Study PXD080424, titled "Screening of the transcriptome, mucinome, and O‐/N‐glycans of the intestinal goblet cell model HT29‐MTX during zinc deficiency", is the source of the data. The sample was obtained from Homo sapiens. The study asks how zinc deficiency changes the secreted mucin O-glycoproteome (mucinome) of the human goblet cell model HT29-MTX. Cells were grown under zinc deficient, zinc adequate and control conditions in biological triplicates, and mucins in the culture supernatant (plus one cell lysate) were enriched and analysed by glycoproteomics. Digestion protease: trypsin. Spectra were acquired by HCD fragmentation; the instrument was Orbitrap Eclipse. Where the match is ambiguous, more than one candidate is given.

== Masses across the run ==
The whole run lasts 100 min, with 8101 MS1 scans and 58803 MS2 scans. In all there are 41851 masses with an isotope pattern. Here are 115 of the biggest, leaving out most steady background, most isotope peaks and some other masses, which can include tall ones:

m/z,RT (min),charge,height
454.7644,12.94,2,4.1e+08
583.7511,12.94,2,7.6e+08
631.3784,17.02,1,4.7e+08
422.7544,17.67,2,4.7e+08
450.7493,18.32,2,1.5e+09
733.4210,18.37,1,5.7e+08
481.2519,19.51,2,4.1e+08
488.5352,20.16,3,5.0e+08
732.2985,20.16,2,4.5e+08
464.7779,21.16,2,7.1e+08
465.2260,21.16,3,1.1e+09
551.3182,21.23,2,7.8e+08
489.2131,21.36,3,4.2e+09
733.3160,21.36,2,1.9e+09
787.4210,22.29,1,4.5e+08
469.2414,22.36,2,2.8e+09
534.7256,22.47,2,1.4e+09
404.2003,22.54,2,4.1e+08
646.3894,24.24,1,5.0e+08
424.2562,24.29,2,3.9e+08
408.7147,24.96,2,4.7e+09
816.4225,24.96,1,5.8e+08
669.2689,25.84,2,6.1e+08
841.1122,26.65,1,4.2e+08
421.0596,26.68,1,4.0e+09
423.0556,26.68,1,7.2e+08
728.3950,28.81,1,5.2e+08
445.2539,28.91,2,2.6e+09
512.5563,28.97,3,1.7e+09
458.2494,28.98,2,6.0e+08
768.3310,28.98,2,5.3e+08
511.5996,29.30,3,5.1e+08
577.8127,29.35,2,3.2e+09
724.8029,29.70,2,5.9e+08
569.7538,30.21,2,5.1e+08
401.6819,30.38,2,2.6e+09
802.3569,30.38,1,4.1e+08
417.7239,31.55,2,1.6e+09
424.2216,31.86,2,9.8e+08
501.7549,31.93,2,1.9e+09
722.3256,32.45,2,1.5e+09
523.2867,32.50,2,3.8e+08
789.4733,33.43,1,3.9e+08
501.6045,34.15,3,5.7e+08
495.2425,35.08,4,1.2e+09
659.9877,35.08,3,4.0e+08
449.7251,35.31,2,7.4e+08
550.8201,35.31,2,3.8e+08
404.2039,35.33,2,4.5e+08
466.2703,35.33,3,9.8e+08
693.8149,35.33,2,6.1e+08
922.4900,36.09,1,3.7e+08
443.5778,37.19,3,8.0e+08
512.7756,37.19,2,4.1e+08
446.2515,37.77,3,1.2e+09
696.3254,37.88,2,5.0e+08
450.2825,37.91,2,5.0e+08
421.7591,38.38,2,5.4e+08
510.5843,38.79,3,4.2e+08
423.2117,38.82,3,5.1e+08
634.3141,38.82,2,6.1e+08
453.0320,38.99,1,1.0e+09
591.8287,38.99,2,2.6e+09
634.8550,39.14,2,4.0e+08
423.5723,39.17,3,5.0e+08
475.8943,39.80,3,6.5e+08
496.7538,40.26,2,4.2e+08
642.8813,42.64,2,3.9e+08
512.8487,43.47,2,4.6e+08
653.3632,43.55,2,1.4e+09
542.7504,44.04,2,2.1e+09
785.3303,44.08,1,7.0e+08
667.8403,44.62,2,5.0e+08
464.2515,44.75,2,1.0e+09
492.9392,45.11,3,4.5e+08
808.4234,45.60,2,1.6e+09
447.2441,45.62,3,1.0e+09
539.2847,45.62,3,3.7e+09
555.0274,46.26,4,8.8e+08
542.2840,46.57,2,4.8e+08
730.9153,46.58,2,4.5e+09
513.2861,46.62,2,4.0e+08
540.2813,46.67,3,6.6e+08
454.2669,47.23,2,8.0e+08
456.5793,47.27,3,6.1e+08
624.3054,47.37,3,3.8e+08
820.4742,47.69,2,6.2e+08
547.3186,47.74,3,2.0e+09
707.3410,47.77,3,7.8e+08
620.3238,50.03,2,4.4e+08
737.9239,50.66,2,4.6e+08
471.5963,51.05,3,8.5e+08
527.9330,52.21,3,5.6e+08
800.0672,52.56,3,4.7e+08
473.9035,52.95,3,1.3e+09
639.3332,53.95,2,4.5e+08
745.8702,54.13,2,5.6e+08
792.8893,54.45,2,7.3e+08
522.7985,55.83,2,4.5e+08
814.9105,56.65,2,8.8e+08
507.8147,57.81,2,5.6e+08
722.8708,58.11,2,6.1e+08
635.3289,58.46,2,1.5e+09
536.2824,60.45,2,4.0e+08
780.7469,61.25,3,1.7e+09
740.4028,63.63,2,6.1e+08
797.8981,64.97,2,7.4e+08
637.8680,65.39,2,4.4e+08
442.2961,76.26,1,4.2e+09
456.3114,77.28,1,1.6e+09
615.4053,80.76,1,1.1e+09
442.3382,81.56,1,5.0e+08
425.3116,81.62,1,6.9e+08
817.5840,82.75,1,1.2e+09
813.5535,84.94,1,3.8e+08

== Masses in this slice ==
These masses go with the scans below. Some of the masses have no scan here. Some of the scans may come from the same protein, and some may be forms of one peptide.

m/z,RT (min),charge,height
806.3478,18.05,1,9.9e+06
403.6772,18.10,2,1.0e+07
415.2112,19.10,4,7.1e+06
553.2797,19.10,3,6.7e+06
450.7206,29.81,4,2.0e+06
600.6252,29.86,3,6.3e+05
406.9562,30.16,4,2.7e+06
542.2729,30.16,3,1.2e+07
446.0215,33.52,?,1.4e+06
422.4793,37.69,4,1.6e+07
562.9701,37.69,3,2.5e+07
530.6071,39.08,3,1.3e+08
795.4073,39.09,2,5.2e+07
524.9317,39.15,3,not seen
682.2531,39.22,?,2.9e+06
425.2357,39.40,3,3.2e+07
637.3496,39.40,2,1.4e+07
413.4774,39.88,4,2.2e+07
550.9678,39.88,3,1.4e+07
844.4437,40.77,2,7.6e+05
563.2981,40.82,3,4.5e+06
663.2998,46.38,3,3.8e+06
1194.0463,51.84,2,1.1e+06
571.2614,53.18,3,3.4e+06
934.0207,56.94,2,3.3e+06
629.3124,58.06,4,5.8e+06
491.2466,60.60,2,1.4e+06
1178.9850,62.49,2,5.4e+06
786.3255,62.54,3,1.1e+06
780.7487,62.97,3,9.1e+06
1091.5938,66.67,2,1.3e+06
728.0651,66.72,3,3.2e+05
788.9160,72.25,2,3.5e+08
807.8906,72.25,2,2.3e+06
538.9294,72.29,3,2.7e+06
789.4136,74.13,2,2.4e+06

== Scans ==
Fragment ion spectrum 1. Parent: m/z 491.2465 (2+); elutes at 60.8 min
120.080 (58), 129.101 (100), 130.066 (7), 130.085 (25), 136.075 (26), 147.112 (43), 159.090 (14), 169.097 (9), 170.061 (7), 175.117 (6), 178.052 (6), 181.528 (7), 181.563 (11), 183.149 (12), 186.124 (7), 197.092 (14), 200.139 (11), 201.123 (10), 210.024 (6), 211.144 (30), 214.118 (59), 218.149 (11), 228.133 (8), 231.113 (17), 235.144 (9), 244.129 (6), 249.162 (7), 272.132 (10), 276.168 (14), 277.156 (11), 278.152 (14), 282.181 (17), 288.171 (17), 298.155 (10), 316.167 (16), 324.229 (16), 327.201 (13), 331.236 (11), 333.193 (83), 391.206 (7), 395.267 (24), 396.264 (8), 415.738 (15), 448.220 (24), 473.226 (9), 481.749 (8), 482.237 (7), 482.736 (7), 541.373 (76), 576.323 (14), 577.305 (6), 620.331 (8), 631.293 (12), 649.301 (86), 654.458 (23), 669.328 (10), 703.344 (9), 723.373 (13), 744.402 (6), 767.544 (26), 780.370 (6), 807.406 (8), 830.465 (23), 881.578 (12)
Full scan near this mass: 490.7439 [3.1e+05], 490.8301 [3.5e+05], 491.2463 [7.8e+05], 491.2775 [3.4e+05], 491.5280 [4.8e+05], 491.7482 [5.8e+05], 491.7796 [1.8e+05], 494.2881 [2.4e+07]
Call: (pyro)-QFFKDWK
Match probability: 99%
From: Macrophage-capping protein (CAPG, P40121)
Fragment matches:
  129.101 y1-H2O
  649.301 b5
  333.193 y2
  120.080 imm F
  147.112 y1
  130.085 y1-NH3
  448.220 y3
  231.113 a2
  316.167 y2-NH3
  576.323 y4
  159.090 imm W
  723.373 y5
  631.293 b5-H2O
  482.736 precursor-NH3++
  482.237 precursor-H2O++

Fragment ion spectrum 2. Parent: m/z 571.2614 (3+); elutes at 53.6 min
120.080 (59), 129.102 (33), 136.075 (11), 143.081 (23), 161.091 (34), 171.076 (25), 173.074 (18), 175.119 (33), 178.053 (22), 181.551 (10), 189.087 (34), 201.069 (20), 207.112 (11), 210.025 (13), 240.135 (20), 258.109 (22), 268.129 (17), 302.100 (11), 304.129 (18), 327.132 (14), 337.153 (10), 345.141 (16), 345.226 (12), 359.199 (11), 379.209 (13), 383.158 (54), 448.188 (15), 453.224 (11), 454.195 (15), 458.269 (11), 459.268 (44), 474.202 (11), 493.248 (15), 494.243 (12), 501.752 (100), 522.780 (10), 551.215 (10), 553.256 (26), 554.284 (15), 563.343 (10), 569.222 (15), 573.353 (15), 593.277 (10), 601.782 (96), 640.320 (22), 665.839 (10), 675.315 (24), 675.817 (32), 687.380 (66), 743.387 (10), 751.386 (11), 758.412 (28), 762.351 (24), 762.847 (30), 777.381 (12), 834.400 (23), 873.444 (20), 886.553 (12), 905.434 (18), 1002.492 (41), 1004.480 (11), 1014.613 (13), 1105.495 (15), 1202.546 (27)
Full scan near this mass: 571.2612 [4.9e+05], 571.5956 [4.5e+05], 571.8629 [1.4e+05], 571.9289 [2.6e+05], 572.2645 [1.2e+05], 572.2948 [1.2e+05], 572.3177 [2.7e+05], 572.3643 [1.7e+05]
Call: STSSFPCPAGHFNGFR
Match probability: 99%
From: Galectin-3-binding protein (LGALS3BP, Q08380)
Fragment matches:
  501.752 y9++
  601.782 y11++
  120.080 imm F
  1002.492 y9
  161.091 a2
  189.087 b2
  175.119 y1
  675.817 y12++ iso1
  762.847 y14++ iso1
  1202.546 y11
  553.256 y10++
  171.076 b2-H2O
  675.315 y12++
  762.351 y14++
  834.400 y7
  640.320 y5
  258.109 b3-H2O
  201.069 int PC
  905.434 y8
  173.074 int PC-CO
  345.141 b4-H2O
  1105.495 y10
  493.248 y4
  379.209 y3
  777.381 y6
  453.224 y8++
  593.277 y11-NH3++

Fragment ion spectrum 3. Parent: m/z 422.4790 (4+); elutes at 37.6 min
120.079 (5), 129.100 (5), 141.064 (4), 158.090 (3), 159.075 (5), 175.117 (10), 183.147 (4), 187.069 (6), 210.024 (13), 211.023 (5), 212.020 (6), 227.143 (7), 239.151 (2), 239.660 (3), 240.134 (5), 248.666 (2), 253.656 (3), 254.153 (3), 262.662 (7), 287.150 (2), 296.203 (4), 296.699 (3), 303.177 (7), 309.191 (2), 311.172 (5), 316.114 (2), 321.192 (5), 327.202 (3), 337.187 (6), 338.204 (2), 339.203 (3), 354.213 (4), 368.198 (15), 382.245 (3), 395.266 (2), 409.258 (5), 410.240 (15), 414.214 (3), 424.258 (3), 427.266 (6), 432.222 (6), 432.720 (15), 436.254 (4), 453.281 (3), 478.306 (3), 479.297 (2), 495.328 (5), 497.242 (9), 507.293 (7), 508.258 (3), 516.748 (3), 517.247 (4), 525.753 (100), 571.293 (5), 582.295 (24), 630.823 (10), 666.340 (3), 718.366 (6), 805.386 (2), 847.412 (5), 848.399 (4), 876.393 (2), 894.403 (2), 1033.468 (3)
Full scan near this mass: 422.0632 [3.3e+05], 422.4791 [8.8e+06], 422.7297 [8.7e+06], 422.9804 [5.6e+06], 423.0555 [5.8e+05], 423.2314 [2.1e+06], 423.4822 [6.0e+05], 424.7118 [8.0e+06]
Call: QKVAPLGEEFREGAR
Match probability: 99%
From: Apolipoprotein A-I (APOA1, P15497, Bos taurus), a common contaminant
Fragment matches:
  525.753 y9++
  582.295 y10++
  368.198 y6++
  410.240 b4-NH3
  432.720 y7++
  630.823 y11++
  175.117 y1
  497.242 y8++
  262.662 b5++
  303.177 y3
  507.293 b5-NH3
  432.222 y4
  718.366 y6-NH3
  427.266 b4
  571.293 y5-NH3
  120.079 b2-H2O++
  847.412 y7-NH3
  409.258 b4-H2O
  240.134 b2-NH3
  254.153 b5-NH3++
  339.203 b3-NH3
  666.340 y12++
  516.748 y9-H2O++
  253.656 b5-H2O++
  158.090 y1-NH3
  1033.468 y9-NH3
  414.214 y4-H2O
  316.114 int GEE
  239.151 b2-H2O

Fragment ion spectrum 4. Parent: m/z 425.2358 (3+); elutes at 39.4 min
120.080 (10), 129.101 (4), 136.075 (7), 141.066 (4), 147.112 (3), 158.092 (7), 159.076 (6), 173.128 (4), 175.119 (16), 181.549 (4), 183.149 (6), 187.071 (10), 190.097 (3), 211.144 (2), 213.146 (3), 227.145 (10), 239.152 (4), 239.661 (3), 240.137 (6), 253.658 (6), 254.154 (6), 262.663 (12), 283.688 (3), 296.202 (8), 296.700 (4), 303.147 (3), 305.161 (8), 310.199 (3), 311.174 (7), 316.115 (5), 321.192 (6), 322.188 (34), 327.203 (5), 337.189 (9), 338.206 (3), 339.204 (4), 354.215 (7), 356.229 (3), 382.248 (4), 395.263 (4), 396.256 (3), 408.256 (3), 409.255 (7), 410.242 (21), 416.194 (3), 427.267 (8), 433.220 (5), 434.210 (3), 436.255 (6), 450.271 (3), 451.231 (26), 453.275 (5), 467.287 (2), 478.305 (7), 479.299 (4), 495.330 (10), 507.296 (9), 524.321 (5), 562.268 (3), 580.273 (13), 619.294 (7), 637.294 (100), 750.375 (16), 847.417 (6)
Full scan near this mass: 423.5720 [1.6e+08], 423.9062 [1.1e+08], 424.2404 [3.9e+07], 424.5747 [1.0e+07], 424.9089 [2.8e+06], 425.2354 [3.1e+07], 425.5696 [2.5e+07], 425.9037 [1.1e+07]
Relative to scan 3, the neutral mass is about 413.20 Da lighter. The peaks in common include that scan's b4, b5++ and y1.
Call: QKVAPLGEEFR
Match probability: 99%
From: Apolipoprotein A-I (APOA1, P15497, Bos taurus), a common contaminant
Fragment matches:
  637.294 y5
  322.188 y2
  451.231 y3
  410.242 b4-NH3
  750.375 y6
  175.119 y1
  580.273 y4
  262.663 b5++
  120.080 b2-H2O++
  187.071 int GE
  507.296 b5-NH3
  305.161 y2-NH3
  427.267 b4
  158.092 y1-NH3
  409.255 b4-H2O
  159.076 int GE-CO
  253.658 b5-H2O++
  183.149 int PL-CO
  254.154 b5-NH3++
  240.137 b2-NH3
  316.115 int GEE
  433.220 y3-H2O
  524.321 b5
  239.152 b2-H2O
  339.204 b3-NH3
  562.268 y4-H2O
  356.229 b3
  310.199 b6-H2O++
  434.210 y3-NH3
  211.144 int PL

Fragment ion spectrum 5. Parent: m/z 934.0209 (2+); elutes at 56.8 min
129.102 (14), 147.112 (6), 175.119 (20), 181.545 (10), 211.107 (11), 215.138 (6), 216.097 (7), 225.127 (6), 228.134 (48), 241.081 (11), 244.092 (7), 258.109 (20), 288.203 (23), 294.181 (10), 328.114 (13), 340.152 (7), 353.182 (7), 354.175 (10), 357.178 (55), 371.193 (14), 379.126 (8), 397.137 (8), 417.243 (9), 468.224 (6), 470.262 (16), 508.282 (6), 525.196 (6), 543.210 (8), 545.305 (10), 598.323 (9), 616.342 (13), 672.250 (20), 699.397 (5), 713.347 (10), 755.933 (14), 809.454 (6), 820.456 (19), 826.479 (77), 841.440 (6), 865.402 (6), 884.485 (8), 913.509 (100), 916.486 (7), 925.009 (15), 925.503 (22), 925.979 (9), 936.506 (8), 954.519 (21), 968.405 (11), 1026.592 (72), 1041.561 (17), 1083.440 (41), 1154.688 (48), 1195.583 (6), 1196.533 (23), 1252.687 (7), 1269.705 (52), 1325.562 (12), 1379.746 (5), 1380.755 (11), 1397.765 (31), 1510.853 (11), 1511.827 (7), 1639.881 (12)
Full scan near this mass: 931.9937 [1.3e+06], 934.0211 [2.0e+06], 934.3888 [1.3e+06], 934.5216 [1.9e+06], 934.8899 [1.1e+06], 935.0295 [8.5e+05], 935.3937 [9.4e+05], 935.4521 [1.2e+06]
Call: VQELQDKLSPLAQELR
Match probability: 99%
From: Apolipoprotein A-I (APOA1, P15497, Bos taurus), a common contaminant
Fragment matches:
  913.509 y8
  826.479 y7
  1026.592 y9
  357.178 b3
  1269.705 y11
  228.134 b2
  1154.688 y10
  1397.765 y12
  288.203 y2
  925.503 precursor-NH3++
  954.519 b8
  258.109 int QE
  175.119 y1
  820.456 y14++
  1041.561 b9
  470.262 b4
  925.009 precursor-H2O++
  371.193 int QEL
  755.933 y13++
  616.342 y5
  1380.755 y12-NH3
  1510.853 y13
  211.107 b2-NH3
  545.305 y4
  713.347 b6
  598.323 b5
  417.243 y3
  936.506 b8-H2O
  884.485 y15++
  340.152 b3-NH3
  353.182 int QEL-H2O
  244.092 int QD
  1252.687 y11-NH3
  216.097 int QD-CO
  841.440 b7
  809.454 y7-NH3
  699.397 y12++

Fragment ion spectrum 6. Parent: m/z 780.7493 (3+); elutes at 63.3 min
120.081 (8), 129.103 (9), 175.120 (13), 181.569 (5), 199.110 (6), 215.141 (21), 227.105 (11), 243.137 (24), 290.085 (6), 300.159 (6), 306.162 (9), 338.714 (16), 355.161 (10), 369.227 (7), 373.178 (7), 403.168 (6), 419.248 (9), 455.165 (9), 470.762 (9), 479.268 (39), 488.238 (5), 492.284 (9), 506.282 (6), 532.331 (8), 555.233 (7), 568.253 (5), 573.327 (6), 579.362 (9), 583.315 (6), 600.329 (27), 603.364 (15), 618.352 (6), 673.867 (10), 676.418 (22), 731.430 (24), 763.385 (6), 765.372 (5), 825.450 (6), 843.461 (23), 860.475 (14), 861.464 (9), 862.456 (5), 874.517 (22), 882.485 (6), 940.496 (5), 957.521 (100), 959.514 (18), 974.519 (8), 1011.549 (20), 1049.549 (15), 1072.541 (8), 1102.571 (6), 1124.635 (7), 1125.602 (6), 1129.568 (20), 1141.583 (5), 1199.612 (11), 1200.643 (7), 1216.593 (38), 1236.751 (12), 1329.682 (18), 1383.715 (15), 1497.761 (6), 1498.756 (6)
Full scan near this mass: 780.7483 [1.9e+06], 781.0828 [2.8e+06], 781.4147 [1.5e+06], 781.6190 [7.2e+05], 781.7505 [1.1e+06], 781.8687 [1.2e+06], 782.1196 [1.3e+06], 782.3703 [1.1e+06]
Call: none found

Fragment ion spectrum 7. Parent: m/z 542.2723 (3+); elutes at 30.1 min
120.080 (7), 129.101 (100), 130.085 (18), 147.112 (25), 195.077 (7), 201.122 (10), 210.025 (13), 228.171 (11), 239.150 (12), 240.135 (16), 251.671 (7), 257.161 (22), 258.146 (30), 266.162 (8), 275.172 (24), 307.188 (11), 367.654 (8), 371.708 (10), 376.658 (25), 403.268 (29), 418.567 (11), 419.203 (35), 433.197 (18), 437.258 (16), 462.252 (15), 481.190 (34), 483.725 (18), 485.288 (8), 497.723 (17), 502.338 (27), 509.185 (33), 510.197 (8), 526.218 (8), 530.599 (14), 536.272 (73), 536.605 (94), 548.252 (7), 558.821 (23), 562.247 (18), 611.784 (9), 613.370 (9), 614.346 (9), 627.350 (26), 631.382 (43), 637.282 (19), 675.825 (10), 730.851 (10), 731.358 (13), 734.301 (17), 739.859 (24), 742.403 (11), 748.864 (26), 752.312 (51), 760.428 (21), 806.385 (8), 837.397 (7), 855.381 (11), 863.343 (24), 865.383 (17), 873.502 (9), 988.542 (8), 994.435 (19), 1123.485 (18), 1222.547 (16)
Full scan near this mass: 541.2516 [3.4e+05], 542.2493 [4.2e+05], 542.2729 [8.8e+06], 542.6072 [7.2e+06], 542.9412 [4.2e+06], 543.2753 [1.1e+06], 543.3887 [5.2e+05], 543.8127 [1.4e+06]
Call: (pyro)-QEMHKDLEEVKQK
Match probability: 99%
From: Apolipoprotein A-I (APOA1, P15497, Bos taurus), a common contaminant
Fragment matches:
  129.101 y1-H2O
  536.605 precursor-NH3+++
  536.272 precursor-H2O+++
  752.312 b6
  631.382 y5
  481.190 a4
  509.185 b4
  258.146 y2-NH3
  403.268 y3
  502.338 y4
  748.864 y12-NH3++
  627.350 y10++
  376.658 b6++
  147.112 y1
  739.859 b12++
  275.172 y2
  558.821 y9++
  257.161 y2-H2O
  760.428 y6
  994.435 b8
  637.282 b5
  1123.485 b9
  130.085 y1-NH3
  562.247 b9++
  433.197 b7++
  497.723 b8++
  734.301 b6-H2O
  865.383 b7
  1222.547 b10
  437.258 y7++
  462.252 y11+++
  731.358 b12-H2O++ iso1
  418.567 y10+++
  228.171 int VK
  742.403 y6-H2O
  307.188 y5-H2O++
  730.851 b12-H2O++
  675.825 b11++
  371.708 y6-H2O++
  611.784 b10++
  873.502 y7
  614.346 y5-NH3
  613.370 y5-H2O
  988.542 y8
  367.654 b6-H2O++
  266.162 int HK
  251.671 y4++
  837.397 a7

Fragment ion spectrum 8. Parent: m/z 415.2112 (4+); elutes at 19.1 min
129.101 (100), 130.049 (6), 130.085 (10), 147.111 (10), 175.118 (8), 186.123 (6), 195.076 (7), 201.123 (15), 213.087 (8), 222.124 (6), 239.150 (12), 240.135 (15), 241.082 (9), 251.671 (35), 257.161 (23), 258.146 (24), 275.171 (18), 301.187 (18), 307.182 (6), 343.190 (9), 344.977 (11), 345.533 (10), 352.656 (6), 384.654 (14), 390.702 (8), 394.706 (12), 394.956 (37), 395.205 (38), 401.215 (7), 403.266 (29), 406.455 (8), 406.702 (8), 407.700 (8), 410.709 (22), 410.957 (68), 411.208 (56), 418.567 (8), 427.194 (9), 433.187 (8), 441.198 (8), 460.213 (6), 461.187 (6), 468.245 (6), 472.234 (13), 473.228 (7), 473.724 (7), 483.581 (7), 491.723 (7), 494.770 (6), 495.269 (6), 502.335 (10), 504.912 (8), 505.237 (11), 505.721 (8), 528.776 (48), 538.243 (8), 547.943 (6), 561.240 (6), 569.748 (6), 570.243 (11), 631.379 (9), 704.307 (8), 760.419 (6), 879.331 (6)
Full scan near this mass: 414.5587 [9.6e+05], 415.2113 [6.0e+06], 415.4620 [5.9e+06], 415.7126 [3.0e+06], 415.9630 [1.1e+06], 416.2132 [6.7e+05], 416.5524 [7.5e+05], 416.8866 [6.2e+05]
Against scan 7, the neutral mass is about 33.02 Da heavier. Recurring here: that scan's y1, y2, y3, y4, y4++, y5, y6 and y10+++.
Call: QEM(ox)HKDLEEVKQK
Match probability: 99%
From: Apolipoprotein A-I (APOA1, P15497, Bos taurus), a common contaminant
Fragment matches:
  129.101 y1-H2O
  410.957 precursor-NH3++++
  411.208 precursor-NH3++++ iso1
  251.671 y4++
  403.266 y3
  258.146 y2-NH3
  257.161 y2-H2O
  410.709 precursor-H2O++++
  275.171 y2
  384.654 b6-NH3++
  570.243 b9-NH3++
  502.335 y4
  130.085 y1-NH3
  147.111 y1
  241.082 b2-NH3
  631.379 y5
  418.567 y10+++
  505.721 b8-NH3++
  441.198 b7-NH3++
  495.269 y8++ iso1
  494.770 y8++
  760.419 y6
  569.748 b9-H2O++

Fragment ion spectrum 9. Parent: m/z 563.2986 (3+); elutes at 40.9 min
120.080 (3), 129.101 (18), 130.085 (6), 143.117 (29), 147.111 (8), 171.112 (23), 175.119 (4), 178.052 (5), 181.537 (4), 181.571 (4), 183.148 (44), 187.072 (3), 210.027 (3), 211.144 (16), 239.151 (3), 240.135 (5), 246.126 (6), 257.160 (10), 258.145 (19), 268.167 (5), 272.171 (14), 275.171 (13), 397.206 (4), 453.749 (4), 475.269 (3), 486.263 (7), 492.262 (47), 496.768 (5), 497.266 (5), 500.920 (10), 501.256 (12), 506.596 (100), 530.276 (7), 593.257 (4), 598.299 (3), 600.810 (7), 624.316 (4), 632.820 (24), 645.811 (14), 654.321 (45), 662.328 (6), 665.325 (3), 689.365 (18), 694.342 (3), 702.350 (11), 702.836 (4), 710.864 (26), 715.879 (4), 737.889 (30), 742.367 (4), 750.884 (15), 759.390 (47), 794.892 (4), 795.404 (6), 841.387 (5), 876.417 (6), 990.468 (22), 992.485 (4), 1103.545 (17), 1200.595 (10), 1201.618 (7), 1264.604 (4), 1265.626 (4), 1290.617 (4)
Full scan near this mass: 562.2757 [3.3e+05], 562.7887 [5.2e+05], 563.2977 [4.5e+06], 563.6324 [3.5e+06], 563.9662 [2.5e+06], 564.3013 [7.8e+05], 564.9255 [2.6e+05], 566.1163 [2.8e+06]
Call: VAPLGEEFREGAR(cit)QK
Match probability: 85%
Runners-up: something else (confidence 15%)
From: Apolipoprotein A-I (APOA1, P15497, Bos taurus), a common contaminant
Fragment matches:
  506.596 y13+++
  759.390 y13++
  654.321 y11++
  143.117 a2
  710.864 y12++
  171.112 b2
  258.145 y2-NH3
  129.101 y1-H2O
  689.365 y6
  1103.545 y9-H2O
  750.884 y13-NH3++
  645.811 y11-NH3++
  275.171 y2
  702.350 y12-NH3++
  257.160 y2-H2O
  147.111 y1
  486.263 y4-NH3
  530.276 y14+++
  130.085 y1-NH3
  497.266 y8++ iso1
  268.167 b3
  496.768 y8++
  397.206 int PLGE
  1290.617 y11-NH3
  794.892 y14++
  120.080 imm F

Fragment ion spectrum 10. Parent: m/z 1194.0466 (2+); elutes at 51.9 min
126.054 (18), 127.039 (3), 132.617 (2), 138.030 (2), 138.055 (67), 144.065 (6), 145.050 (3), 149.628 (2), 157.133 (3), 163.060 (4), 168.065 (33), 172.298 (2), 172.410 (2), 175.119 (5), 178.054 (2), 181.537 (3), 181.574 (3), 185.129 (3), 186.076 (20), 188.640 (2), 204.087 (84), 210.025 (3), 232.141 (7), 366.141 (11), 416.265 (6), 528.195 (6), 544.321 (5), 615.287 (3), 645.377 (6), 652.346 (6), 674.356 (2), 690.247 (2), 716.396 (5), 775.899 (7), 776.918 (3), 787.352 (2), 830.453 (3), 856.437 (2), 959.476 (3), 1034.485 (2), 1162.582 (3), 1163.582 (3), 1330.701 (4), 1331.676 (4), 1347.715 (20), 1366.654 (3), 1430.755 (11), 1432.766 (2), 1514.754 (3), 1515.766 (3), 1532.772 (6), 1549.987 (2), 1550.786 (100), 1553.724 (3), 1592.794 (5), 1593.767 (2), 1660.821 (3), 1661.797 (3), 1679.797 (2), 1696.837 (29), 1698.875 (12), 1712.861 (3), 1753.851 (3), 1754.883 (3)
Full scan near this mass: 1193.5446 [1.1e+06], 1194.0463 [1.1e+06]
Call: ALGFEN(HexNAc2Hex3Fuc1)ATQALGR at M+1
Match probability: 90%
From: Galectin-3-binding protein (LGALS3BP, Q08380)
Fragment matches:
  1550.786 Y1
  204.087 ox HexNAc
  138.055 ox HexNAc fragment
  168.065 ox HexNAc-2H2O
  1696.837 Y1+Fuc
  1347.715 Y0
  186.076 ox HexNAc-H2O
  366.141 ox HexHexNAc
  232.141 y2
  775.899 Y1++
  645.377 y6
  144.065 ox HexNAc fragment
  528.195 ox Hex2HexNAc
  416.265 y4
  716.396 y7
  175.119 y1
  544.321 y5
  1163.582 y11
  185.129 b2
  1753.851 Y2
  830.453 y8
  157.133 a2
  959.476 y9
  615.287 b6-NH3
  674.356 Y0++
  787.352 b8-NH3

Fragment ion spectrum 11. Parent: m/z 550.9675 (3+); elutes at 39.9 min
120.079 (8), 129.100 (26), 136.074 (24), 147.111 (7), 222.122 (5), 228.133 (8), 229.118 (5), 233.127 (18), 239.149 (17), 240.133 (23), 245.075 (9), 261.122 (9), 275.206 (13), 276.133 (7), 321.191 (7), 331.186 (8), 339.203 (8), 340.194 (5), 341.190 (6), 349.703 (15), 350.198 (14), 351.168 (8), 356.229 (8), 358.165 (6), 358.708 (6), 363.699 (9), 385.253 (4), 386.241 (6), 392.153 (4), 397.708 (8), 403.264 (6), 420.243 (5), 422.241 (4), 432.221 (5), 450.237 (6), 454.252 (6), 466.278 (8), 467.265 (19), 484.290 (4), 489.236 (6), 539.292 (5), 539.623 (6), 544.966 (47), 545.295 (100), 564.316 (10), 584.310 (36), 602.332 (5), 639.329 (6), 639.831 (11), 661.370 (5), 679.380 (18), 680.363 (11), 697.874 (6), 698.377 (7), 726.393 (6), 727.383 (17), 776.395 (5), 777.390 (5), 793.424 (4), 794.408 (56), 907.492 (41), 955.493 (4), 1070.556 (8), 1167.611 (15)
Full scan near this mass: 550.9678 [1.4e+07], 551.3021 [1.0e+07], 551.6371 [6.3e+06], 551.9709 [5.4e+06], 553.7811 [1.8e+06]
Call: QKVQPYLDEFQKK
Match probability: 99%
From: Apolipoprotein A-I (APOA1, P15497, Bos taurus), a common contaminant
Fragment matches:
  545.295 precursor-NH3+++
  794.408 y6
  544.966 precursor-H2O+++
  907.492 y7
  584.310 y9++
  136.074 imm Y
  240.133 b2-NH3
  467.265 b4-NH3
  679.380 y5
  727.383 b6-NH3
  239.149 b2-H2O
  1167.611 y9
  275.206 y2
  639.831 y10-NH3++
  564.316 b5-NH3
  245.075 int DE
  363.699 b6-H2O++
  339.203 b3-NH3
  1070.556 y8
  397.708 y6++
  466.278 b4-H2O
  356.229 b3
  331.186 y5-H2O++
  120.079 b2-H2O++
  698.377 y11++ iso1
  147.111 y1
  386.241 y3-NH3
  489.236 int PYLD
  358.165 int LDE
  639.329 y10-H2O++
  726.393 b6-H2O
  697.874 y11++
  454.252 y7++
  403.264 y3
  340.194 y5++
  420.243 b7-H2O++
  229.118 int LD
  777.390 y6-NH3
  776.395 y6-H2O
  661.370 y5-H2O
  484.290 b4
  955.493 b8-NH3

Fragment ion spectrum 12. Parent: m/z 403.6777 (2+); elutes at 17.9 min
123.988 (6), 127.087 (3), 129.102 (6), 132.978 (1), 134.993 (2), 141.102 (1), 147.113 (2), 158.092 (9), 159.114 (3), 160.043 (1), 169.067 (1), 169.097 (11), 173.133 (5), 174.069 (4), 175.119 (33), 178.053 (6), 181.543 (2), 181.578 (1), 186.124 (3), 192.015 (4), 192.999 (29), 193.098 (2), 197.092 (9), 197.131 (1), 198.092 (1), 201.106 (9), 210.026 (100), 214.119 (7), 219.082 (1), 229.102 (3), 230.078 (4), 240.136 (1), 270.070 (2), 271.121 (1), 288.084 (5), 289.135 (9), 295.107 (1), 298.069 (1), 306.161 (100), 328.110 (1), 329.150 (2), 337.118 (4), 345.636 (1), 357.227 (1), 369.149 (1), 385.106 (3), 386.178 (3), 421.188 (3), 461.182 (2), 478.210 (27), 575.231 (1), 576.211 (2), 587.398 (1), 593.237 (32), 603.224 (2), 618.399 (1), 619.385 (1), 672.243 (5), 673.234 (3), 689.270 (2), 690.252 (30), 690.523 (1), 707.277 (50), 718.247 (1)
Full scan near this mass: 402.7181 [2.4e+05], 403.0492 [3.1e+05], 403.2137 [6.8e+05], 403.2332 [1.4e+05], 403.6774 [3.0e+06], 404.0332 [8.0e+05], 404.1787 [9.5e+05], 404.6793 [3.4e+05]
Call: VNDGDMR
Match probability: 99%
From: Galectin-3-binding protein (LGALS3BP, Q08380)
Fragment matches:
  306.161 y2
  707.277 y6
  175.119 y1
  593.237 y5
  690.252 y6-NH3
  478.210 y4
  158.092 y1-NH3
  197.092 b2-NH3
  289.135 y2-NH3
  214.119 b2
  288.084 int DGD
  230.078 int ND
  421.188 y3
  186.124 a2
  576.211 y5-NH3
  329.150 b3
  461.182 y4-NH3
  689.270 y6-H2O
  575.231 y5-H2O

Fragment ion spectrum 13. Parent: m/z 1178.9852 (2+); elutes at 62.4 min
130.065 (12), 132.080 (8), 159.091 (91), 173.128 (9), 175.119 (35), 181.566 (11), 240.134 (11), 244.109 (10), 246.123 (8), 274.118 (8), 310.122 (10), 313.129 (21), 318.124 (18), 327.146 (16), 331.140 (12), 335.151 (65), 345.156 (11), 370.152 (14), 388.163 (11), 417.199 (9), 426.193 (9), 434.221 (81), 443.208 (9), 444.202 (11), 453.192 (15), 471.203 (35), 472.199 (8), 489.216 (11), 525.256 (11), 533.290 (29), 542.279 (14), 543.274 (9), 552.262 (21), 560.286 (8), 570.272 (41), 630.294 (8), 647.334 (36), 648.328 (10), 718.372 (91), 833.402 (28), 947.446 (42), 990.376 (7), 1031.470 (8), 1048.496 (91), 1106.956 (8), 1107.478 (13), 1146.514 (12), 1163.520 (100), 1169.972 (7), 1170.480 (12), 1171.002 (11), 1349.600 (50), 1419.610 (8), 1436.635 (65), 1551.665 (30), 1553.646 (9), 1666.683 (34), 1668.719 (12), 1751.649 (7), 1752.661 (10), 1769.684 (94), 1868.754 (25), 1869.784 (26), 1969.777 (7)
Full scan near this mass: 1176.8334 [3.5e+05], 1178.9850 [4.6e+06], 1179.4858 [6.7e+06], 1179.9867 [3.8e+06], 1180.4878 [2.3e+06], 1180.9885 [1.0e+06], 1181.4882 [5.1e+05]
Call: SWGTVC(cam)DDSWDTNDANVVC(cam)R
Match probability: 99%
From: Scavenger receptor cysteine-rich domain-containing protein DMBT1 (DMBT1, Q9UGM3)
Fragment matches:
  1163.520 y10
  159.091 imm W
  1048.496 y9
  718.372 y6
  434.221 y3
  335.151 y2
  1436.635 y12
  1349.600 y11
  947.446 y8
  647.334 y5
  175.119 y1
  1666.683 y14
  1551.665 y13
  533.290 y4
  833.402 y7
  313.129 b3-H2O
  318.124 y2-NH3
  327.146 int WGT-H2O
  1170.480 precursor-NH3++
  331.140 b3
  345.156 int WGT
  244.109 int WG
  417.199 y3-NH3
  246.123 a2
  274.118 b2
  1419.610 y12-NH3
  1031.470 y9-NH3
  1169.972 precursor-H2O++
  990.376 b9-H2O

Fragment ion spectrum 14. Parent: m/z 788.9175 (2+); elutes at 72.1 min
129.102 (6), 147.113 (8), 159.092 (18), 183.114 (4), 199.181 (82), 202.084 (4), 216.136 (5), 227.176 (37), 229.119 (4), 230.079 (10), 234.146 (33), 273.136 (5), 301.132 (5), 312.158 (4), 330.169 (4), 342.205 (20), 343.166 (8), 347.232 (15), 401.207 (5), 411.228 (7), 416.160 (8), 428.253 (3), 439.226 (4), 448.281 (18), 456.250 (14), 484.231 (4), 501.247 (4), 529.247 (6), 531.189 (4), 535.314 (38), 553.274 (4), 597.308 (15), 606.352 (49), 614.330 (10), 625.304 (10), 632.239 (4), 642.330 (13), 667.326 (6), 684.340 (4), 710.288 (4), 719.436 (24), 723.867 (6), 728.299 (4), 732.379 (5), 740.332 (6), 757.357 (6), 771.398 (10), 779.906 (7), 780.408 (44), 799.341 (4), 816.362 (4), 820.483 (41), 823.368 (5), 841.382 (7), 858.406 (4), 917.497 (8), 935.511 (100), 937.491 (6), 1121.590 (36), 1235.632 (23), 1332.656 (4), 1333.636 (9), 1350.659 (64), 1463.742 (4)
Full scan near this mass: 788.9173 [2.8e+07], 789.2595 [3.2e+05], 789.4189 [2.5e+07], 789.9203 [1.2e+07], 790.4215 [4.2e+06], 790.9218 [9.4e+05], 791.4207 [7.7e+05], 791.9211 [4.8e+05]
Call: LLDNWDTLASTLSK
Match probability: 99%
From: Apolipoprotein A-I (APOA1, P15497, Bos taurus), a common contaminant
Fragment matches:
  935.511 y9
  199.181 a2
  1350.659 y12
  606.352 y6
  780.408 precursor-NH3++
  820.483 y8
  535.314 y5
  227.176 b2
  1121.590 y10
  234.146 y2
  719.436 y7
  1235.632 y11
  342.205 b3
  159.092 imm W
  448.281 y4
  347.232 y3
  456.250 b4
  642.330 b5
  625.304 b5-NH3
  230.079 int DN
  614.330 a5
  1333.636 y12-NH3
  416.160 int DNW
  343.166 int LDN
  147.113 y1
  917.497 y9-H2O
  841.382 b7-NH3
  779.906 precursor-H2O++
  757.357 b6
  667.326 y12-NH3++
  529.247 int LDNW
  740.332 b6-NH3
  129.102 y1-H2O
  723.867 y13-NH3++
  401.207 int DTLA
  273.136 int NW-CO
  216.136 y2-H2O
  301.132 int NW
  732.379 y13++
  1463.742 y13
  858.406 b7
  312.158 int DTL-H2O
  229.119 int LD
  330.169 int DTL
  1332.656 y12-H2O
  439.226 b4-NH3
  202.084 int DN-CO
  531.189 int DNWD
  428.253 a4

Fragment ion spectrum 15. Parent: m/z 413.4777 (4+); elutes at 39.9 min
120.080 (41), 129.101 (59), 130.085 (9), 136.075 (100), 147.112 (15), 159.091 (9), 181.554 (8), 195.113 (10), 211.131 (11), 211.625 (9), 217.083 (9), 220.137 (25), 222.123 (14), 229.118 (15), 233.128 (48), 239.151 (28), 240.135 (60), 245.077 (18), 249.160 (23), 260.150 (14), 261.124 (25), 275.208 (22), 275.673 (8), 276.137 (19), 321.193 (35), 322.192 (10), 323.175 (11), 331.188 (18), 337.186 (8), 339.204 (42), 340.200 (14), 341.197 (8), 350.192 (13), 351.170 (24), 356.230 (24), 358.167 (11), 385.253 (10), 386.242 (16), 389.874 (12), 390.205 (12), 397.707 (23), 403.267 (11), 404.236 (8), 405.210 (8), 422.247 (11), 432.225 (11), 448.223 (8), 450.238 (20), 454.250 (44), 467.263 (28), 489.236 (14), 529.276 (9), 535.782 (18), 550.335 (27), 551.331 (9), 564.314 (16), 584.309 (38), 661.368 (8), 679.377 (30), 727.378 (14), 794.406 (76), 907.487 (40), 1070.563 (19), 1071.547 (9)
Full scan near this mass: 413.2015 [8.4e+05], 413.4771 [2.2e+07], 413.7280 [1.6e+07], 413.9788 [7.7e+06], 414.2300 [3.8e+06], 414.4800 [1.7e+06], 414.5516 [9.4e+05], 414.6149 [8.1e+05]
Same neutral mass as scan 11, at another charge and at about the same time. Recurring here: that scan's y3, y5, y6, y6++, y7, y7++, y8 and y9++.
Call: QKVQPYLDEFQKK
Match probability: 99%
From: Apolipoprotein A-I (APOA1, P15497, Bos taurus), a common contaminant
Fragment matches:
  136.075 imm Y
  794.406 y6
  240.135 b2-NH3
  129.101 y1-H2O
  233.128 int PY-CO
  454.250 y7++
  339.204 b3-NH3
  120.080 b2-H2O++
  907.487 y7
  584.309 y9++
  679.377 y5
  467.263 b4-NH3
  239.151 b2-H2O
  550.335 y4
  261.124 int PY
  356.230 b3
  397.707 y6++
  275.208 y2
  1070.563 y8
  276.137 int FQ
  535.782 y8++
  245.077 int DE
  331.188 y5-H2O++
  564.314 b5-NH3
  386.242 y3-NH3
  229.118 int LD
  147.112 y1
  489.236 int PYLD
  727.378 b6-NH3
  390.205 y9+++ iso1
  389.874 y9+++
  403.267 y3
  130.085 y1-NH3
  217.083 int DE-CO
  275.673 y4++
  661.368 y5-H2O

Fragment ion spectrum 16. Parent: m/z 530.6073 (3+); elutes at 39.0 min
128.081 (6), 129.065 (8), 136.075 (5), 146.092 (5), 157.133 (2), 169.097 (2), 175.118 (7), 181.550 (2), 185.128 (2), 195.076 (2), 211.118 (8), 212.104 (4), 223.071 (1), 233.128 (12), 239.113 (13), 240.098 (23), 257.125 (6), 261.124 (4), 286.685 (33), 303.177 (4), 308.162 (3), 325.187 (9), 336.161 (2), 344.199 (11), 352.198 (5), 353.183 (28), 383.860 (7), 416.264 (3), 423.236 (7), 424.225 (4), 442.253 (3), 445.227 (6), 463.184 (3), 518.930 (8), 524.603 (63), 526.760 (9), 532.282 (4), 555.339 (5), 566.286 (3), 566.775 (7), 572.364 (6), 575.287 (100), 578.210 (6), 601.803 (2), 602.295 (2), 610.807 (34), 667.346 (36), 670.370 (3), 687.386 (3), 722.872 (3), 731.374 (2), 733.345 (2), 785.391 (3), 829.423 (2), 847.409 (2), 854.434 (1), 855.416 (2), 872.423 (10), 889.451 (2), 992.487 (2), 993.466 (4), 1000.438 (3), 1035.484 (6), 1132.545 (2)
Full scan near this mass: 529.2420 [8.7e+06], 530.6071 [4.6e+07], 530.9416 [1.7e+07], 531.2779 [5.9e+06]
Call: QQLAPYSDDLRQR
Match probability: 99%
From: Apolipoprotein A-I (APOA1, P15497, Bos taurus), a common contaminant
Fragment matches:
  575.287 y9++
  524.603 precursor-H2O+++
  667.346 y11++
  610.807 y10++
  286.685 y4++
  353.183 b3-NH3
  240.098 b2-NH3
  239.113 b2-H2O
  233.128 int PY-CO
  344.199 y5++
  872.423 y7-NH3
  526.760 y8++
  423.236 b4-H2O
  175.118 y1
  566.775 y9-NH3++
  572.364 y4
  445.227 y7++
  1035.484 y8-NH3
  257.125 b2
  578.210 int PYSDD
  352.198 b3-H2O
  136.075 imm Y
  555.339 y4-NH3
  424.225 b4-NH3
  303.177 y2
  261.124 int PY
  1000.438 b9-H2O
  442.253 y3-NH3
  670.370 y5-NH3
  687.386 y5
  722.872 y12-NH3++
  785.391 y6-NH3
  566.286 y9-H2O++
  463.184 int PYSD
  602.295 y10-NH3++
  601.803 y10-H2O++
  157.133 int LA-CO
  731.374 y12++
  169.097 int AP
  889.451 y7
  1132.545 y9-NH3
  185.128 int LA

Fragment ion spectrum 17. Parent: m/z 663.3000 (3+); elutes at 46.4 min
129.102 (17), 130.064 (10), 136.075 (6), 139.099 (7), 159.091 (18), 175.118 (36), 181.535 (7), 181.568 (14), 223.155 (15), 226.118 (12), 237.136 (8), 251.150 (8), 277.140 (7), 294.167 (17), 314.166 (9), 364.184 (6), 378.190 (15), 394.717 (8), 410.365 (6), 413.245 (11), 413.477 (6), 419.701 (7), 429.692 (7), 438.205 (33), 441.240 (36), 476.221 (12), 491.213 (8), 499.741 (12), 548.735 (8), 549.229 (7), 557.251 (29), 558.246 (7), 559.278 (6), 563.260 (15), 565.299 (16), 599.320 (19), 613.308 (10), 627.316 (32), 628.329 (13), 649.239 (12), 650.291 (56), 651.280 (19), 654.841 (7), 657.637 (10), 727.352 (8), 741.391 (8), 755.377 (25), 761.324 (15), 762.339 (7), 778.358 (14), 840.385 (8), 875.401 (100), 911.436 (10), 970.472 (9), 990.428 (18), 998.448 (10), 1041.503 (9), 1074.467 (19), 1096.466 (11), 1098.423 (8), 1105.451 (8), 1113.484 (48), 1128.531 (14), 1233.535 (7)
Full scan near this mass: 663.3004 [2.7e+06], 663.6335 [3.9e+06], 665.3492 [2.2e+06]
Call: RHFWQQDDPQSSWDR
Match probability: 99%
From: Apolipoprotein A-I (APOA1, P15497, Bos taurus), a common contaminant
Fragment matches:
  875.401 y7
  650.291 y5
  1113.484 b8
  175.118 y1
  441.240 b3
  438.205 y7++
  627.316 b4
  557.251 b8++
  755.377 b5
  599.320 a4
  990.428 y8
  159.091 imm W
  294.167 b2
  378.190 b5++
  761.324 y6-NH3
  563.260 y4
  778.358 y6
  476.221 y3
  499.741 b7++
  226.118 int PQ
  413.245 a3
  1096.466 b8-NH3
  998.448 b7
  314.166 b4++
  970.472 a7
  1105.451 y9
  548.735 b8-NH3++
  491.213 b7-NH3++
  429.692 y7-NH3++
  1233.535 y10
  277.140 b2-NH3

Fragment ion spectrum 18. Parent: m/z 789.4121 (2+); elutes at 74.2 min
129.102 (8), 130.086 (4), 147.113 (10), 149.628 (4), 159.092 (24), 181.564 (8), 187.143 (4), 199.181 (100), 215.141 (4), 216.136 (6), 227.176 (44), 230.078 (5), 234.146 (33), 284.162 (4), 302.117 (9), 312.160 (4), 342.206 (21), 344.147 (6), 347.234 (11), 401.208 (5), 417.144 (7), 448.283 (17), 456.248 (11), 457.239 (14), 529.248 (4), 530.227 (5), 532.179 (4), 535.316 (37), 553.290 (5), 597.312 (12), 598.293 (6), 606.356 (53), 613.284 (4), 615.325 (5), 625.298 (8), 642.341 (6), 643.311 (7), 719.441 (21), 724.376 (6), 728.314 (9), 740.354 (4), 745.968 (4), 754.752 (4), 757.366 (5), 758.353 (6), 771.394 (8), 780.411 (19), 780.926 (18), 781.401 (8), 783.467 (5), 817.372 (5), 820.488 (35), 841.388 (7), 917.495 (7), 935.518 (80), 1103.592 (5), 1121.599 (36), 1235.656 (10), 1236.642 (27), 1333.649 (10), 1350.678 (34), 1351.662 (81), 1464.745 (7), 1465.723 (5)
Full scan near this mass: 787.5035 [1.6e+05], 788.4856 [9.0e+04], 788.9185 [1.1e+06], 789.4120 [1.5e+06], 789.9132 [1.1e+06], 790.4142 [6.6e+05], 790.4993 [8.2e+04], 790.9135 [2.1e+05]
Against scan 14, this peptide measures about 0.99 Da heavier. Shared peaks include that scan's y3, y4, y5, y6, y7, y8, y9 and y10. Shifted by that mass: that scan's b4 to 457.239, b5 to 643.311, b6 to 758.353, y11 to 1236.642, y12 to 1351.662.
Call: LLDN(deam)WDTLASTLSK
Match probability: 98%
From: Apolipoprotein A-I (APOA1, P15497, Bos taurus), a common contaminant
Fragment matches:
  199.181 a2
  1351.662 y12
  935.518 y9
  606.356 y6
  227.176 b2
  535.316 y5
  1121.599 y10
  820.488 y8
  234.146 y2
  1236.642 y11
  159.092 imm W
  342.206 b3
  719.441 y7
  780.411 precursor-H2O++
  448.283 y4
  457.239 b4
  347.234 y3
  147.113 y1
  1333.649 y12-H2O
  302.117 int N(deam)W
  625.298 b5-H2O
  417.144 int DN(deam)W
  841.388 b7-H2O
  917.495 y9-H2O
  1464.745 y13
  643.311 b5
  344.147 int LDN(deam)
  758.353 b6
  216.136 y2-H2O
  401.208 int DTLA
  1103.592 y10-H2O
  615.325 a5
  532.179 int DN(deam)WD
  130.086 y1-NH3
  215.141 int TL

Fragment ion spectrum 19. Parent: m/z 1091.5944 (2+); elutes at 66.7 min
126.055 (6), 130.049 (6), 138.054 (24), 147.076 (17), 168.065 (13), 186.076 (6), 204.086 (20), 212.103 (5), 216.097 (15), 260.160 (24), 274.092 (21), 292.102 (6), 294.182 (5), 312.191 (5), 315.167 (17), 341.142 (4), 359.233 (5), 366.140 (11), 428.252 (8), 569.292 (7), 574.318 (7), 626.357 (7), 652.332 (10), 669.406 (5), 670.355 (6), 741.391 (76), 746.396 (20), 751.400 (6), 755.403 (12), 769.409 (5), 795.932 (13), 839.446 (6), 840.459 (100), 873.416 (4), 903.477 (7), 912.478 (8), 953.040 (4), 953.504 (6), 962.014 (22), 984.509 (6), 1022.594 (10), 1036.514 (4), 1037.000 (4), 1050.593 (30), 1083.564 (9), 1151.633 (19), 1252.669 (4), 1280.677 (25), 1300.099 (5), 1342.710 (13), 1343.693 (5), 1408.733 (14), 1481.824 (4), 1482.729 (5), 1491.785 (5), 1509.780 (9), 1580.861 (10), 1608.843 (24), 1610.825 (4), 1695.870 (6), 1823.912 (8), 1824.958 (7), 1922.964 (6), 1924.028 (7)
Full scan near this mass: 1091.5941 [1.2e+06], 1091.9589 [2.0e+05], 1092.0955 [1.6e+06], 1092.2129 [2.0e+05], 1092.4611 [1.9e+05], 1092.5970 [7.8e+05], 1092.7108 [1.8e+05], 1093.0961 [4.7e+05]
Call: VALRGEDVPLTEQTVSQVLQ
Match probability: 99%
From: Coatomer subunit zeta-1 (COPZ1, P61923)
Fragment matches:
  840.459 b8
  741.391 b7
  1050.593 b10
  1280.677 b12
  1608.843 b15
  260.160 y2
  962.014 b18++
  746.396 b14-H2O++
  1151.633 b11
  315.167 int VSQ
  147.076 y1
  216.097 int SQ
  1408.733 b13
  1342.710 y12
  795.932 b15-H2O++
  755.403 b14++
  1022.594 a10
  1580.861 a15
  1509.780 b14
  912.478 b17++
  428.252 int SQVL
  569.292 int PLTEQ
  574.318 y5
  626.357 b6
  903.477 b17-H2O++
  953.504 b18-NH3++
  1695.870 b16
  130.049 y1-NH3
  839.446 b16-H2O++
  294.182 int PLT-H2O
  1491.785 b14-H2O
  312.191 int PLT
  359.233 y3

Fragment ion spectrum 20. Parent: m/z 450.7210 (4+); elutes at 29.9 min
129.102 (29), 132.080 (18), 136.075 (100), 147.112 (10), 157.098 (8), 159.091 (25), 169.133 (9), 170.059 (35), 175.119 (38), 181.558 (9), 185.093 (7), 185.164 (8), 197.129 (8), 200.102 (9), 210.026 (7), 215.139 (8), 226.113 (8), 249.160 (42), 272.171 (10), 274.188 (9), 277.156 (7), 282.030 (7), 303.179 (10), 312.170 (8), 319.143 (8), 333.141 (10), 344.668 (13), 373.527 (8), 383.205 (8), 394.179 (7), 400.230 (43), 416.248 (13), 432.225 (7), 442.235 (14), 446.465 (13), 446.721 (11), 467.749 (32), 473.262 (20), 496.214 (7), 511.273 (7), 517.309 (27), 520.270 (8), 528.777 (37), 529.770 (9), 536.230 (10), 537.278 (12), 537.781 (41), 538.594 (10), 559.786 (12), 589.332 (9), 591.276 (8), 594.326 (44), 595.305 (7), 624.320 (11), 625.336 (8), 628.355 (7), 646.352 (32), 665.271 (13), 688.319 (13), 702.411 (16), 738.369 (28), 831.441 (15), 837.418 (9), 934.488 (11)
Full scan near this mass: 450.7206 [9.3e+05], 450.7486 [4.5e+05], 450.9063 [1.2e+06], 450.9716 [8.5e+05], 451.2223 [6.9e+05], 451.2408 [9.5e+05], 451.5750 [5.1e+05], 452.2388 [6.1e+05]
Call: WATHGEPSPVNSHPQR
Match probability: 99%
From: Glutamine--fructose-6-phosphate aminotransferase [isomerizing] 1 (GFPT1, Q06210)
Fragment matches:
  400.230 y3
  175.119 y1
  467.749 y8++
  738.369 y6
  159.091 imm W
  446.465 precursor-NH3++++
  559.786 y10++
  934.488 y8
  624.320 y5
  538.594 y15+++
  303.179 y2
  837.418 y7
  383.205 y3-NH3
  520.270 y4-NH3
  312.170 y8+++
  373.527 y10+++

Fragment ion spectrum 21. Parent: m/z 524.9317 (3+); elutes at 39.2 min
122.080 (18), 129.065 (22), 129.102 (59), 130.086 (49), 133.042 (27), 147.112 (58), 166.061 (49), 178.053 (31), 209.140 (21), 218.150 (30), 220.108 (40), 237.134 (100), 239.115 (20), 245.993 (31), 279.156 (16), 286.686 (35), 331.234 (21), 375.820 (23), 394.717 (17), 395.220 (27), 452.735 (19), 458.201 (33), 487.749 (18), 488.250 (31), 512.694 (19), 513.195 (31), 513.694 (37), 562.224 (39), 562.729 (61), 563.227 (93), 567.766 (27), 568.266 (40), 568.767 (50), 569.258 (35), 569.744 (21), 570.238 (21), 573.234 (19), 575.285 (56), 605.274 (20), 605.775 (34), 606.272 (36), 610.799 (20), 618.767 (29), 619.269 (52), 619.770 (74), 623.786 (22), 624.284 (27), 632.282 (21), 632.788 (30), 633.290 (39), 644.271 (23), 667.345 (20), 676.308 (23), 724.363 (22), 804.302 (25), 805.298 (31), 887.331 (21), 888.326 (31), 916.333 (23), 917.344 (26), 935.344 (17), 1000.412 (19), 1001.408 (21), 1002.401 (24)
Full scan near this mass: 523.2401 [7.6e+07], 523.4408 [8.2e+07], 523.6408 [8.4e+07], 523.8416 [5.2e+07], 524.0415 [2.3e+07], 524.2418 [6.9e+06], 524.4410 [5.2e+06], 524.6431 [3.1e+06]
Compared with scan 16, this peptide measures about 17.03 Da lighter. Shared peaks include that scan's y4++, y9++, y10++ and y11++.
Call: (pyro)-QQLAPYSDDLRQR
Match probability: 90%
From: Apolipoprotein A-I (APOA1, P15497, Bos taurus), a common contaminant
Fragment matches:
  575.285 y9++
  286.686 y4++
  1001.408 b9
  610.799 y10++
  667.345 y11++

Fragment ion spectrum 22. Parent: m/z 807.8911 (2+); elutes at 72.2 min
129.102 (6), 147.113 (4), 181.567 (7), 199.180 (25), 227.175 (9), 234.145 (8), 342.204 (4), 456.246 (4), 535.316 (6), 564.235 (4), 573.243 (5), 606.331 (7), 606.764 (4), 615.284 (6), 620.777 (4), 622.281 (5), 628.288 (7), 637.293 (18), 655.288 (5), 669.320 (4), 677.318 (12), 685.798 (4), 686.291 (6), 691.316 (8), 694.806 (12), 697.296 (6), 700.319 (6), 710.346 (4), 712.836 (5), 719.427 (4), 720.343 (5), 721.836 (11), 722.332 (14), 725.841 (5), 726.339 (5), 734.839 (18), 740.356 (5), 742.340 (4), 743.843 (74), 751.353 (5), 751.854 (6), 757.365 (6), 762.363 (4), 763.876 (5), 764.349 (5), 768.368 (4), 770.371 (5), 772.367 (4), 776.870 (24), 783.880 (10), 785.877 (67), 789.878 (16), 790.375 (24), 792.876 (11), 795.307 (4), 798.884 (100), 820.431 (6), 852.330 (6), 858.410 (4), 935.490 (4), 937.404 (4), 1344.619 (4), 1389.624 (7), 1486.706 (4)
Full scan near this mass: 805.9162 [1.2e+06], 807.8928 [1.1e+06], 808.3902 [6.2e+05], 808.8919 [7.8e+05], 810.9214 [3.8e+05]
Relative to scan 14, the neutral mass is about 37.95 Da heavier. Shared peaks include scan 14's b2, b3, b4, y1, y2, y5 and y7. Moved by the same mass, divided by the ion's charge: that scan's b6 to 795.307, y13++ to 751.353.
Call: LLDNWDTLASTLSK plus a calcium ion in place of two protons (+37.947 Da), site not determined
Match probability: 90%
From: Apolipoprotein A-I (APOA1, P15497, Bos taurus), a common contaminant
Fragment matches:
  798.884 precursor-H2O++
  199.180 a2
  637.293 y11++
  694.806 y12++
  227.175 b2
  234.145 y2
  628.288 y11-H2O++
  535.316 y5
  129.102 y1-H2O
  751.854 y13++ iso1
  686.291 y12-NH3++
  751.353 y13++
  795.307 b6
  685.798 y12-H2O++
  342.204 b3
  456.246 b4
  719.427 y7
  742.340 y13-H2O++
  147.113 y1

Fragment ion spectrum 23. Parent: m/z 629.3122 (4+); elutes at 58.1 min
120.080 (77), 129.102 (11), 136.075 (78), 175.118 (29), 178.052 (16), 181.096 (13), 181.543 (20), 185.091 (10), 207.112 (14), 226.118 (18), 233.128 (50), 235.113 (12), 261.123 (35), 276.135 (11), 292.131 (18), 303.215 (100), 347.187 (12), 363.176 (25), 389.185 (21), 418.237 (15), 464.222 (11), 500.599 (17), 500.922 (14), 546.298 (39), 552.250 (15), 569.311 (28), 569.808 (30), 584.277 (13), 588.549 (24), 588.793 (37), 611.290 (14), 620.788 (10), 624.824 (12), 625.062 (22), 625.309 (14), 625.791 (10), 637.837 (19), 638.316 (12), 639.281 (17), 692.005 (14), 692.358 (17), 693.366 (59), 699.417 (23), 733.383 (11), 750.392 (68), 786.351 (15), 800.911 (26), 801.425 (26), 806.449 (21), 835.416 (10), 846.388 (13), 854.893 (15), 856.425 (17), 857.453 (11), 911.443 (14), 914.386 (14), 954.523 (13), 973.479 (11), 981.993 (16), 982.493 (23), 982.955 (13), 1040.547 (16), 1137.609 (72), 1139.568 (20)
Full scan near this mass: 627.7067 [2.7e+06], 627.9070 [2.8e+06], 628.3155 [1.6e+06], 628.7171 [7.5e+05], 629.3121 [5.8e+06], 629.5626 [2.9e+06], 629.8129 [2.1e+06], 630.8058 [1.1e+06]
Call: YPYQSFQTPQHPSFLFQDKR
Match probability: 99%
From: Galectin-3-binding protein (LGALS3BP, Q08380)
Fragment matches:
  303.215 y2
  136.075 imm Y
  120.080 imm F
  1137.609 y9
  750.392 y12++
  693.366 y5
  233.128 a2
  546.298 y4
  261.123 b2
  569.808 y9++ iso1
  175.118 y1
  569.311 y9++
  800.911 y13++
  363.176 int PQH
  588.549 y19++++
  982.493 y16++ iso1
  625.062 precursor-NH3++++
  806.449 y6
  389.185 int PYQ
  637.837 y10++
  226.118 int PQ
  292.131 int YQ
  500.599 y12+++
  639.281 b5
  856.425 y14-NH3++
  981.993 y16++
  1040.547 y8
  552.250 b4
  418.237 y3
  854.893 b14++
  786.351 b6
  625.309 precursor-NH3++++ iso1
  911.443 b15++
  846.388 b14-NH3++
  347.187 y5++
  973.479 y16-NH3++
  276.135 int FQ
  185.091 int PS

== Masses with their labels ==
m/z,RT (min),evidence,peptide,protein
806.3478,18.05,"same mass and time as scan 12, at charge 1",VNDGDMR,LGALS3BP
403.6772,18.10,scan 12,VNDGDMR,LGALS3BP
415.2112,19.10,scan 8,QEM(ox)HKDLEEVKQK,"APOA1 of Bos taurus, a contaminant"
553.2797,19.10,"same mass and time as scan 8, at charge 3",QEM(ox)HKDLEEVKQK,"APOA1 of Bos taurus, a contaminant"
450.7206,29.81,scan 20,WATHGEPSPVNSHPQR,GFPT1
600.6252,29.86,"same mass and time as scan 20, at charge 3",WATHGEPSPVNSHPQR,GFPT1
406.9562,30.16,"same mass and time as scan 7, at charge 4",(pyro)-QEMHKDLEEVKQK,"APOA1 of Bos taurus, a contaminant"
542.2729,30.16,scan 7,(pyro)-QEMHKDLEEVKQK,"APOA1 of Bos taurus, a contaminant"
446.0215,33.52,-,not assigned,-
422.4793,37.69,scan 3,QKVAPLGEEFREGAR,"APOA1 of Bos taurus, a contaminant"
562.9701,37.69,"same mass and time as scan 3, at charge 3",QKVAPLGEEFREGAR,"APOA1 of Bos taurus, a contaminant"
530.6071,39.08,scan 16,QQLAPYSDDLRQR,"APOA1 of Bos taurus, a contaminant"
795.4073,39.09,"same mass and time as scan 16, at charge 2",QQLAPYSDDLRQR,"APOA1 of Bos taurus, a contaminant"
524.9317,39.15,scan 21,(pyro)-QQLAPYSDDLRQR,"APOA1 of Bos taurus, a contaminant"
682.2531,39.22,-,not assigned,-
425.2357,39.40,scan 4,QKVAPLGEEFR,"APOA1 of Bos taurus, a contaminant"
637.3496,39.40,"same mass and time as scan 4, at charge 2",QKVAPLGEEFR,"APOA1 of Bos taurus, a contaminant"
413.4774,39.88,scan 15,QKVQPYLDEFQKK,"APOA1 of Bos taurus, a contaminant"
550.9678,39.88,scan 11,QKVQPYLDEFQKK,"APOA1 of Bos taurus, a contaminant"
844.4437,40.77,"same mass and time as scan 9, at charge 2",VAPLGEEFREGAR(cit)QK,"APOA1 of Bos taurus, a contaminant"
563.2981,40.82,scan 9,VAPLGEEFREGAR(cit)QK,"APOA1 of Bos taurus, a contaminant"
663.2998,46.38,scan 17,RHFWQQDDPQSSWDR,"APOA1 of Bos taurus, a contaminant"
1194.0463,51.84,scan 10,ALGFEN(HexNAc2Hex3Fuc1)ATQALGR at M+1,LGALS3BP
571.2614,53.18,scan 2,STSSFPCPAGHFNGFR,LGALS3BP
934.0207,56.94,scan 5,VQELQDKLSPLAQELR,"APOA1 of Bos taurus, a contaminant"
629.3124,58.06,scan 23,YPYQSFQTPQHPSFLFQDKR,LGALS3BP
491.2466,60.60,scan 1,(pyro)-QFFKDWK,CAPG
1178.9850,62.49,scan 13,SWGTVC(cam)DDSWDTNDANVVC(cam)R,DMBT1
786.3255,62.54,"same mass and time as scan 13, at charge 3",SWGTVC(cam)DDSWDTNDANVVC(cam)R,DMBT1
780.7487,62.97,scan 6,not assigned,-
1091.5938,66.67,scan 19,VALRGEDVPLTEQTVSQVLQ,COPZ1
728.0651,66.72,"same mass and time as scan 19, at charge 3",VALRGEDVPLTEQTVSQVLQ,COPZ1
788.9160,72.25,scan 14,LLDNWDTLASTLSK,"APOA1 of Bos taurus, a contaminant"
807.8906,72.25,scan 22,"LLDNWDTLASTLSK plus a calcium ion in place of two protons (+37.947 Da), site not determined","APOA1 of Bos taurus, a contaminant"
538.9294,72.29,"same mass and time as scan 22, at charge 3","LLDNWDTLASTLSK and a calcium ion in place of two protons (+37.947 Da), position not fixed by the fragments","APOA1 of Bos taurus, a contaminant"
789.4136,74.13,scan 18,LLDN(deam)WDTLASTLSK,"APOA1 of Bos taurus, a contaminant"

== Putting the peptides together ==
- Scans 2, 10, 12 and 23: 4 peptides of Galectin-3-binding protein (LGALS3BP, Q08380). These scans cover residues 19-25, 64-76, 456-475 and 555-570 of its 585 residues.
- Scans 3, 4, 5, 7, 8, 9, 11, 14, 15, 16, 17, 18, 21 and 22: 9 peptides of Apolipoprotein A-I (APOA1, P15497, Bos taurus), a common contaminant. These scans cover residues 19-33, 69-82, 107-130, 140-172 and 184-196 of its 265 residues.